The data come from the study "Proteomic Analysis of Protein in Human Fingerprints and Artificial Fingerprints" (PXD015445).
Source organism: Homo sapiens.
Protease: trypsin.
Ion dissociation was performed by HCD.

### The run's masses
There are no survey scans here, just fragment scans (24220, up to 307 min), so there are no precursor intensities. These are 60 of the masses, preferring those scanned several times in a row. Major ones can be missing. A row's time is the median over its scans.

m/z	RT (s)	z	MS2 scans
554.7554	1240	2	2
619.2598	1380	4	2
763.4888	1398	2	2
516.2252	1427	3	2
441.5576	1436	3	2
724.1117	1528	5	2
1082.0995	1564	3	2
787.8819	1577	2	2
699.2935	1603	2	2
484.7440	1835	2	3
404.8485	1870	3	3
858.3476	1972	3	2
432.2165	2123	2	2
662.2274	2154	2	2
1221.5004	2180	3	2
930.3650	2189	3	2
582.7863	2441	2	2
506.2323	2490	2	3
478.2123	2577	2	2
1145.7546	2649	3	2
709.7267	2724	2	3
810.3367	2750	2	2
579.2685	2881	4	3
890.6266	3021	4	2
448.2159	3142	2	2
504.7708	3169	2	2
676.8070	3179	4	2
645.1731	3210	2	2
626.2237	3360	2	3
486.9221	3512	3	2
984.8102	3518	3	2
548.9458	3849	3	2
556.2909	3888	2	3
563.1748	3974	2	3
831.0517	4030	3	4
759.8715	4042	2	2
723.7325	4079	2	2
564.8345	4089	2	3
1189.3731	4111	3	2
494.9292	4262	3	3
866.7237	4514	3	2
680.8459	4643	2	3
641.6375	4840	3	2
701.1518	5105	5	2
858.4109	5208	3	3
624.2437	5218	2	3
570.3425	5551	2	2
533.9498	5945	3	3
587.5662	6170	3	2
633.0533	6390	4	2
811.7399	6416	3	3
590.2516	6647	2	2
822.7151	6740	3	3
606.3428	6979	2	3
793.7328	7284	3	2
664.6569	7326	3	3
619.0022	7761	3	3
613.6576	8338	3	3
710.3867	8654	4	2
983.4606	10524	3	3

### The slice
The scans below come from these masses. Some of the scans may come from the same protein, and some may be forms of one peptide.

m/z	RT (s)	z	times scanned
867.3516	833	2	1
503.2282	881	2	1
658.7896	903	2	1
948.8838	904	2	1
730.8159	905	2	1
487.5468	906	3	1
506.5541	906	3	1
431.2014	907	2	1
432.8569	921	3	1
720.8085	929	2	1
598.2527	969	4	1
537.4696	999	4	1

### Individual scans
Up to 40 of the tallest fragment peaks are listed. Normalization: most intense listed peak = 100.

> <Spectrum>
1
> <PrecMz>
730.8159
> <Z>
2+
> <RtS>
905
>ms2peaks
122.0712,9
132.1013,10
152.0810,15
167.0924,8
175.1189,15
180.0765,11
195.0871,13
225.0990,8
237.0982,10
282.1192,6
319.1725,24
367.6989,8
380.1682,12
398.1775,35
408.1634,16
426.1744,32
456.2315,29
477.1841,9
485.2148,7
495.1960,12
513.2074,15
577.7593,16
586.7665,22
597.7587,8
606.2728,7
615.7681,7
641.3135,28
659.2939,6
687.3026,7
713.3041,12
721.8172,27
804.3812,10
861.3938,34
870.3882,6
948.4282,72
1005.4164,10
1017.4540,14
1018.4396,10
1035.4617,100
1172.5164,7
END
Peptide call: SGSGHSSGYGQHGSR
ID confidence: 99%
From: Hornerin (HRNR, Q86YZ3)
Ions assigned: {"y1": 175.1189, "y3": 319.1725, "y4": 456.2315, "y6": 641.3135, "y7": 804.3812, "y8": 861.3938, "y9": 948.4282, "y10": 1035.4617, "y11": 1172.5164, "y11 2+": 586.7665, "y14 2+": 687.3026, "b5": 426.1744, "b6": 513.2074, "b11": 1005.4164, "y10-H2O": 1017.4540, "y10-NH3": 1018.4396, "y11-H2O 2+": 577.7593, "y12-H2O 2+": 606.2728, "b5-H2O": 408.1634, "b6-H2O": 495.1960, "a5": 398.1775, "a6": 485.2148, "prec-H2O 2+": 721.8172, "internal GH-CO": 167.0924, "internal GH": 195.0871, "internal HS": 225.0990, "internal SGH": 282.1192, "internal GQHG": 380.1682}

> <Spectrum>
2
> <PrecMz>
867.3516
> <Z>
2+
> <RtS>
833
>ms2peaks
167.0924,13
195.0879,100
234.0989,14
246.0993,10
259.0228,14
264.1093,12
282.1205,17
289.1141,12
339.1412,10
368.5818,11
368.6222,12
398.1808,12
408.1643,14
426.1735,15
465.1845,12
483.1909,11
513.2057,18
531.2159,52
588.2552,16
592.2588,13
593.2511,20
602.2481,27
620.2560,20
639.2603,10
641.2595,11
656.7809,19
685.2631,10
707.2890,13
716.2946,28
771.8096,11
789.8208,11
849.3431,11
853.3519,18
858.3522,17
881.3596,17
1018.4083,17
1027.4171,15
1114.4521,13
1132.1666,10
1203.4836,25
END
Peptide call: HGSGSGHSSSHGQHGSGSS
ID confidence: 99%
From: Hornerin (HRNR, Q86YZ3)
Ions assigned: {"y6": 531.2159, "y8": 716.2946, "y9": 853.3519, "y11": 1027.4171, "y12": 1114.4521, "b2": 195.0879, "b3": 282.1205, "b4": 339.1412, "b5": 426.1735, "b6": 483.1909, "b7": 620.2560, "b8": 707.2890, "b10": 881.3596, "b11": 1018.4083, "b13": 1203.4836, "b13 2+": 602.2481, "y6-H2O": 513.2057, "y7-H2O": 641.2595, "y18-H2O 2+": 789.8208, "b3-H2O": 264.1093, "b5-H2O": 408.1643, "b6-H2O": 465.1845, "b13-H2O 2+": 593.2511, "a2": 167.0924, "a5": 398.1808, "a7": 592.2588, "prec-H2O 2+": 858.3522, "internal GSGS": 289.1141}

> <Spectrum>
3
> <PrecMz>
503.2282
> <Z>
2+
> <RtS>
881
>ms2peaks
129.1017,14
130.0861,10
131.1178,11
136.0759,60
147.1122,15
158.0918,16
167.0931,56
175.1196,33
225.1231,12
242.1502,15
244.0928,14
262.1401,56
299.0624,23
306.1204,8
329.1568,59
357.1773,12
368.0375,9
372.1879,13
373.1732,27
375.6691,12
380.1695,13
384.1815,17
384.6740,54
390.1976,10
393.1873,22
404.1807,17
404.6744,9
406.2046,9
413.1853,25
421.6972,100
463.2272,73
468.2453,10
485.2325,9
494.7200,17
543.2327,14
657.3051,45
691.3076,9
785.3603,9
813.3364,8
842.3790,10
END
Peptide call: YGQH(+57.02)GSGSR
ID confidence: 90%
From: Hornerin (HRNR, Q86YZ3)
Ions assigned: {"y1": 175.1196, "y4": 406.2046, "y5": 463.2272, "y6": 657.3051, "y6 2+": 329.1568, "y7": 785.3603, "y7 2+": 393.1873, "y8": 842.3790, "y8 2+": 421.6972, "b4": 543.2327, "y1-NH3": 158.0918, "y7-H2O 2+": 384.1815, "y7-NH3 2+": 384.6740, "y8-NH3 2+": 413.1853, "b8-H2O": 813.3364, "prec-NH3 2+": 494.7200, "internal GQH(+57.02)": 380.1695, "immonium Y": 136.0759}

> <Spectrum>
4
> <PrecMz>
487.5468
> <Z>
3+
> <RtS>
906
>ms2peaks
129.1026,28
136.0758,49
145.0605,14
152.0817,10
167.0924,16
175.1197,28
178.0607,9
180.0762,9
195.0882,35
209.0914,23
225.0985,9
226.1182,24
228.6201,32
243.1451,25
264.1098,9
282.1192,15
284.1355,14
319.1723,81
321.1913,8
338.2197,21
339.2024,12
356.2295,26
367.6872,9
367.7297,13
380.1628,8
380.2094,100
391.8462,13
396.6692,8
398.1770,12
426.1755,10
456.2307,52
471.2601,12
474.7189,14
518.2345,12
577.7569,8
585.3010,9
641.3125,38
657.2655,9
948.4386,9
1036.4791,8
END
Same neutral mass as scan 1, at another charge and at about the same time. Recurring here: that scan's b5, y1, y3, y4, y6 and y9.
Peptide call: SGSGHSSGYGQHGSR
ID confidence: 99%
From: Hornerin (HRNR, Q86YZ3)
Ions assigned: {"y1": 175.1197, "y3": 319.1723, "y4": 456.2307, "y4 2+": 228.6201, "y6": 641.3125, "y9": 948.4386, "y9 2+": 474.7189, "y10 2+": 518.2345, "b2": 145.0605, "b5": 426.1755, "b8": 657.2655, "y5-NH3 2+": 284.1355, "y11-H2O 2+": 577.7569, "a5": 398.1770, "internal GH-CO": 167.0924, "internal GH": 195.0882, "internal HS": 225.0985, "internal SGH-H2O": 264.1098, "internal SGH": 282.1192, "immonium Y": 136.0758}

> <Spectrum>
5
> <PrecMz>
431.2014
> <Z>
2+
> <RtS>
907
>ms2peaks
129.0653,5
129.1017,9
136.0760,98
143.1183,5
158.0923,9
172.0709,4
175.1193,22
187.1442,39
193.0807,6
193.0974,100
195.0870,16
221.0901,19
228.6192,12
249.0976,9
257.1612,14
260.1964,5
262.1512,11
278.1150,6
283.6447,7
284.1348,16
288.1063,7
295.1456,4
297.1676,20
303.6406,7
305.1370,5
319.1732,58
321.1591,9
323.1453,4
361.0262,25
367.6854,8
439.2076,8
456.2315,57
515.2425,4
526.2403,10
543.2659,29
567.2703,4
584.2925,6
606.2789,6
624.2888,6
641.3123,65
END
Compared with scan 1, this peptide measures about 599.23 Da lighter. Recurring here: that scan's y1, y3, y4 and y6.
Peptide call: GYGQHGSR
ID confidence: 99%
From: Hornerin (HRNR, Q86YZ3) (or a close relative)
Ions assigned: {"y1": 175.1193, "y2": 262.1512, "y3": 319.1732, "y4": 456.2315, "y4 2+": 228.6192, "y5": 584.2925, "y6": 641.3123, "y6 2+": 321.1591, "b2": 221.0901, "b3": 278.1150, "y1-NH3": 158.0923, "y4-NH3": 439.2076, "y5-H2O 2+": 283.6447, "y5-NH3 2+": 284.1348, "y6-NH3": 624.2888, "a2": 193.0974, "internal HG": 195.0870, "internal GQH": 323.1453, "immonium Y": 136.0760}

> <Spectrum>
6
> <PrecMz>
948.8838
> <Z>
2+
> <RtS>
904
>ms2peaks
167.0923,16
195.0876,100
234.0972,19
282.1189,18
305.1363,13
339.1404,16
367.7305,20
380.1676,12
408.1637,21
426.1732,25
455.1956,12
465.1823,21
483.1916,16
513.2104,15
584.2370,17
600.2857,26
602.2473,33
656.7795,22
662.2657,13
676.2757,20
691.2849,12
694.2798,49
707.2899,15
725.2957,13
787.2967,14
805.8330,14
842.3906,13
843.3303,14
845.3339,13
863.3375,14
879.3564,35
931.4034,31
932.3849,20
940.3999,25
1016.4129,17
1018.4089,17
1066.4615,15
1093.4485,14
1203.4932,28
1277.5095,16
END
Against scan 2, the neutral mass is about 163.06 Da heavier. Shared peaks include that scan's b3, b4, b5, b6, b8, b11, b13 and b13 2+. Shifted by that mass: that scan's y6 to 694.2798 (y7 here), y8 to 879.3564 (y9 here), y9 to 1016.4129 (y10 here), y12 to 1277.5095 (y13 here).
Peptide call: HGSGSGHSSSHGQHGSGSSY
ID confidence: 99%
From: Hornerin (HRNR, Q86YZ3)
Ions assigned: {"y7": 694.2798, "y9": 879.3564, "y10": 1016.4129, "y13": 1277.5095, "b2": 195.0876, "b3": 282.1189, "b4": 339.1404, "b5": 426.1732, "b6": 483.1916, "b8": 707.2899, "b11": 1018.4089, "b13": 1203.4932, "b13 2+": 602.2473, "y7-H2O": 676.2757, "y18-NH3 2+": 843.3303, "b5-H2O": 408.1637, "b6-H2O": 465.1823, "b10-H2O": 863.3375, "b14-NH3 2+": 662.2657, "b18-H2O 2+": 805.8330, "a2": 167.0923, "a6": 455.1956, "internal GQHG": 380.1676}

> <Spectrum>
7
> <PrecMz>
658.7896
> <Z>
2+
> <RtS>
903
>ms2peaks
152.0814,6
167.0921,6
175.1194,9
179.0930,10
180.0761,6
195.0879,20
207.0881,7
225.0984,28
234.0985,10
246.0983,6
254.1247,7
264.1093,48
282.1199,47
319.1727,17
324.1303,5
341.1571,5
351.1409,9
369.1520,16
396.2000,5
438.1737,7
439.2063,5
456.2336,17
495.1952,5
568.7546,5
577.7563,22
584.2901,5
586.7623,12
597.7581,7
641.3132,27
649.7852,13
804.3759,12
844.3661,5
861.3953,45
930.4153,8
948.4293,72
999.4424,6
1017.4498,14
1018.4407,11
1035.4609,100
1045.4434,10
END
Relative to scan 1, the neutral mass is about 144.05 Da lighter. Recurring here: that scan's y3, y4, y6, y7, y8, y9, y10 and y11 2+. Moved by the same mass: scan 1's b5 to 282.1199 (b3 here), b6 to 369.1520 (b4 here).
Peptide call: SGHSSGYGQHGSR
ID confidence: 99%
From: Hornerin (HRNR, Q86YZ3)
Ions assigned: {"y1": 175.1194, "y3": 319.1727, "y4": 456.2336, "y5": 584.2901, "y6": 641.3132, "y7": 804.3759, "y8": 861.3953, "y9": 948.4293, "y10": 1035.4609, "y11 2+": 586.7623, "b3": 282.1199, "b4": 369.1520, "y4-NH3": 439.2063, "y8-NH3": 844.3661, "y9-H2O": 930.4153, "y10-H2O": 1017.4498, "y10-NH3": 1018.4407, "y11-H2O 2+": 577.7563, "b3-H2O": 264.1093, "b4-H2O": 351.1409, "b5-H2O": 438.1737, "b6-H2O": 495.1952, "a3": 254.1247, "a4": 341.1571, "prec-H2O 2+": 649.7852, "internal GH-CO": 167.0921, "internal GH": 195.0879, "internal HS-H2O": 207.0881, "internal HS": 225.0984}

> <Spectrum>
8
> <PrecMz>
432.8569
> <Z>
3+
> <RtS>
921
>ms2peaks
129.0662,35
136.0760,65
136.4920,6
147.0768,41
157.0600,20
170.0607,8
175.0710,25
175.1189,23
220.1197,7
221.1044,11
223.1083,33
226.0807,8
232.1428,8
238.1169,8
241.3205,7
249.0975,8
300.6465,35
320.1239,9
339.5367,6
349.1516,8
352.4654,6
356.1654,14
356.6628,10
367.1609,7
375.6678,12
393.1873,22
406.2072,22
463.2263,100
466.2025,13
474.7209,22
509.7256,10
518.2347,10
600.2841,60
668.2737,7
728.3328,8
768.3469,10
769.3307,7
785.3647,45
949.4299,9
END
Relative to scan 3, the neutral mass is about 291.11 Da heavier. Recurring here: that scan's y1, y4 and y5. Moved by the same mass, divided by the ion's charge: that scan's y6 2+ to 474.7209 (y9 2+ here).
Peptide call: SSSSYGQHGSGSR
ID confidence: 99%
From: Hornerin (HRNR, Q86YZ3)
Ions assigned: {"y1": 175.1189, "y4": 406.2072, "y5": 463.2263, "y6": 600.2841, "y6 2+": 300.6465, "y8": 785.3647, "y8 2+": 393.1873, "y9 2+": 474.7209, "y10 2+": 518.2347, "b2": 175.0710, "y5-H2O 2+": 223.1083, "y7-NH3 2+": 356.1654, "y8-NH3": 768.3469, "y9-NH3 2+": 466.2025, "y10-NH3 2+": 509.7256, "b2-H2O": 157.0600, "a2": 147.0768, "internal YGQ": 349.1516, "immonium Y": 136.0760}

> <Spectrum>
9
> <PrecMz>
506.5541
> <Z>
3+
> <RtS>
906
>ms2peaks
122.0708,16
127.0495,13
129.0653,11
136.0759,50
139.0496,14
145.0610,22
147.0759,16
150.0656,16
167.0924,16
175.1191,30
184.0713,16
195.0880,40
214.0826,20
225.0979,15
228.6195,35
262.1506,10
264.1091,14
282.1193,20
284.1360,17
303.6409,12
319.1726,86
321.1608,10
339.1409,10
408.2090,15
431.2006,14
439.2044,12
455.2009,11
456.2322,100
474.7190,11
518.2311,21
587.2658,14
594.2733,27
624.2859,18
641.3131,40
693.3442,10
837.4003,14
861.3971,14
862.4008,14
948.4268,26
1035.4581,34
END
Compared with scan 4, this peptide measures about 57.02 Da heavier. The peaks in common include that scan's y1, y3, y4, y4 2+, y6, y9, y9 2+ and y10 2+.
Peptide call: GSGSGHSSGYGQHGSR
ID confidence: 99%
From: Hornerin (HRNR, Q86YZ3)
Ions assigned: {"y1": 175.1191, "y2": 262.1506, "y3": 319.1726, "y4": 456.2322, "y4 2+": 228.6195, "y6": 641.3131, "y6 2+": 321.1608, "y8": 861.3971, "y8 2+": 431.2006, "y9": 948.4268, "y9 2+": 474.7190, "y10": 1035.4581, "y10 2+": 518.2311, "b2": 145.0610, "y4-NH3": 439.2044, "y5-NH3 2+": 284.1360, "y6-NH3": 624.2859, "b2-H2O": 127.0495, "b3-H2O": 184.0713, "internal GH-CO": 167.0924, "internal GH": 195.0880, "internal HS": 225.0979, "internal SGH-H2O": 264.1091, "internal SGH": 282.1193, "internal GSGH": 339.1409, "immonium Y": 136.0759, "y8 isotope": 862.4008}

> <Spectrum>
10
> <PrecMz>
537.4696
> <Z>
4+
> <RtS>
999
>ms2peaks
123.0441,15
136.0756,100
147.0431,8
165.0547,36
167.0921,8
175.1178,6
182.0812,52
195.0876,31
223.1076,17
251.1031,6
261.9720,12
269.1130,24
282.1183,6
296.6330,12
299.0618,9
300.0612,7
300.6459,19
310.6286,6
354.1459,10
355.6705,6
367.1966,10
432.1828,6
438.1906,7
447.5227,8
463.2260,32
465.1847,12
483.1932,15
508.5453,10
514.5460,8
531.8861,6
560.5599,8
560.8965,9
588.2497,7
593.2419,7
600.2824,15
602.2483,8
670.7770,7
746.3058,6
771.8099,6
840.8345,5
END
Relative to scan 6, this peptide measures about 250.10 Da heavier. Recurring here: scan 6's b2, b3, b6 and b13 2+.
Peptide call: HGSGSGHSSSHGQHGSGSSYSY
ID confidence: 99%
From: Hornerin (HRNR, Q86YZ3)
Ions assigned: {"y1": 182.0812, "y2": 269.1130, "b2": 195.0876, "b3": 282.1183, "b6": 483.1932, "b7 2+": 310.6286, "b8 2+": 354.1459, "b13 2+": 602.2483, "b14 2+": 670.7770, "b14 3+": 447.5227, "b17 3+": 514.5460, "y2-H2O": 251.1031, "b6-H2O": 465.1847, "b13-H2O 2+": 593.2419, "a2": 167.0921, "immonium Y": 136.0756}

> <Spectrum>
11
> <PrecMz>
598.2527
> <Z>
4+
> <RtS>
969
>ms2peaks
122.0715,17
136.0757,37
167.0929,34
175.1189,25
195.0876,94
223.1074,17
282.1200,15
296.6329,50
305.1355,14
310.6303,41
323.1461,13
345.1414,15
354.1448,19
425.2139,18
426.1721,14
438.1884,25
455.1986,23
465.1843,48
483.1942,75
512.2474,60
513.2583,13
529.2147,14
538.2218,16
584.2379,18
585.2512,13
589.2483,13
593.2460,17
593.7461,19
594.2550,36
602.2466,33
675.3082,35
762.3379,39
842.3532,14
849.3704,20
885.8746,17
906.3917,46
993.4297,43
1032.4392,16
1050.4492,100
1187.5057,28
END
Relative to scan 10, this peptide measures about 243.13 Da heavier. The peaks in common include that scan's b2, b3, b6, b7 2+, b8 2+ and b13 2+. Moved by the same mass: that scan's y1 to 425.2139 (y3 here), y2 to 512.2474 (y4 here).
Peptide call: HGSGSGHSSSHGQHGSGSSYSYSR
ID confidence: 99%
From: Hornerin (HRNR, Q86YZ3)
Ions assigned: {"y1": 175.1189, "y3": 425.2139, "y4": 512.2474, "y5": 675.3082, "y6": 762.3379, "y7": 849.3704, "y8": 906.3917, "y9": 993.4297, "y10": 1050.4492, "y11": 1187.5057, "y11 2+": 594.2550, "y16 2+": 842.3532, "y17 2+": 885.8746, "b2": 195.0876, "b3": 282.1200, "b5": 426.1721, "b6": 483.1942, "b7 2+": 310.6303, "b8 2+": 354.1448, "b12 2+": 538.2218, "b13 2+": 602.2466, "y10-H2O": 1032.4392, "y11-H2O 2+": 585.2512, "b6-H2O": 465.1843, "b8-H2O 2+": 345.1414, "b12-H2O 2+": 529.2147, "b13-H2O 2+": 593.2460, "a2": 167.0929, "a6": 455.1986, "prec-H2O 4+": 593.7461, "internal HGQ": 323.1461, "immonium Y": 136.0757}

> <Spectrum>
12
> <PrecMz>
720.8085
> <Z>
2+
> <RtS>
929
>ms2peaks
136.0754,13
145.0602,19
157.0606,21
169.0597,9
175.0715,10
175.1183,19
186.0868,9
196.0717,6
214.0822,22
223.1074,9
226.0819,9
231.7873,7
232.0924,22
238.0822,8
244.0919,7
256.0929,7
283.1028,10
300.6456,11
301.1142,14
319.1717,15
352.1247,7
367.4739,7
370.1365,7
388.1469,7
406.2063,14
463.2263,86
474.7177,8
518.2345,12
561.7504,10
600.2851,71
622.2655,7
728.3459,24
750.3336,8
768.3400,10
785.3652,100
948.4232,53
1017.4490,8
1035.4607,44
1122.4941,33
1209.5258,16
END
Compared with scan 8, the neutral mass is about 144.05 Da heavier. The peaks in common include that scan's y1, y4, y5, y6, y8, y9 2+ and y10 2+.
Peptide call: SGSSSSYGQHGSGSR
ID confidence: 99%
From: Hornerin (HRNR, Q86YZ3)
Ions assigned: {"y1": 175.1183, "y3": 319.1717, "y4": 406.2063, "y5": 463.2263, "y6": 600.2851, "y7": 728.3459, "y8": 785.3652, "y9": 948.4232, "y9 2+": 474.7177, "y10": 1035.4607, "y10 2+": 518.2345, "y11": 1122.4941, "y11 2+": 561.7504, "y12": 1209.5258, "b2": 145.0602, "b3": 232.0924, "y8-NH3": 768.3400, "y10-H2O": 1017.4490, "b3-H2O": 214.0822, "b4-H2O": 301.1142, "b5-H2O": 388.1469, "internal SS-H2O": 157.0606, "internal SS": 175.0715, "internal GQ": 186.0868, "immonium Y": 136.0754}

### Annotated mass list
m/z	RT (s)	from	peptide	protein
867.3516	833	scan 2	HGSGSGHSSSHGQHGSGSS	HRNR
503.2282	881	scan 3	YGQH(+57.02)GSGSR	HRNR
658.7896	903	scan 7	SGHSSGYGQHGSR	HRNR
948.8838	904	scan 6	HGSGSGHSSSHGQHGSGSSY	HRNR
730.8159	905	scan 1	SGSGHSSGYGQHGSR	HRNR
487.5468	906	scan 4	SGSGHSSGYGQHGSR	HRNR
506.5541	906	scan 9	GSGSGHSSGYGQHGSR	HRNR
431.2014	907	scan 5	GYGQHGSR	HRNR (or a close relative)
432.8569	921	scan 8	SSSSYGQHGSGSR	HRNR
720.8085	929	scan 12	SGSSSSYGQHGSGSR	HRNR
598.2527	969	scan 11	HGSGSGHSSSHGQHGSGSSYSYSR	HRNR
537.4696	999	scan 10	HGSGSGHSSSHGQHGSGSSYSY	HRNR

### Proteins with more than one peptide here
- Scans 1, 2, 3, 4, 5, 6, 7, 8, 9, 10, 11 and 12: 11 peptides of Hornerin (HRNR, Q86YZ3). These scans cover residues 248-263, 277-291 and 312-335 of its 2850 residues. 1 of the peptides could also come from a close relative.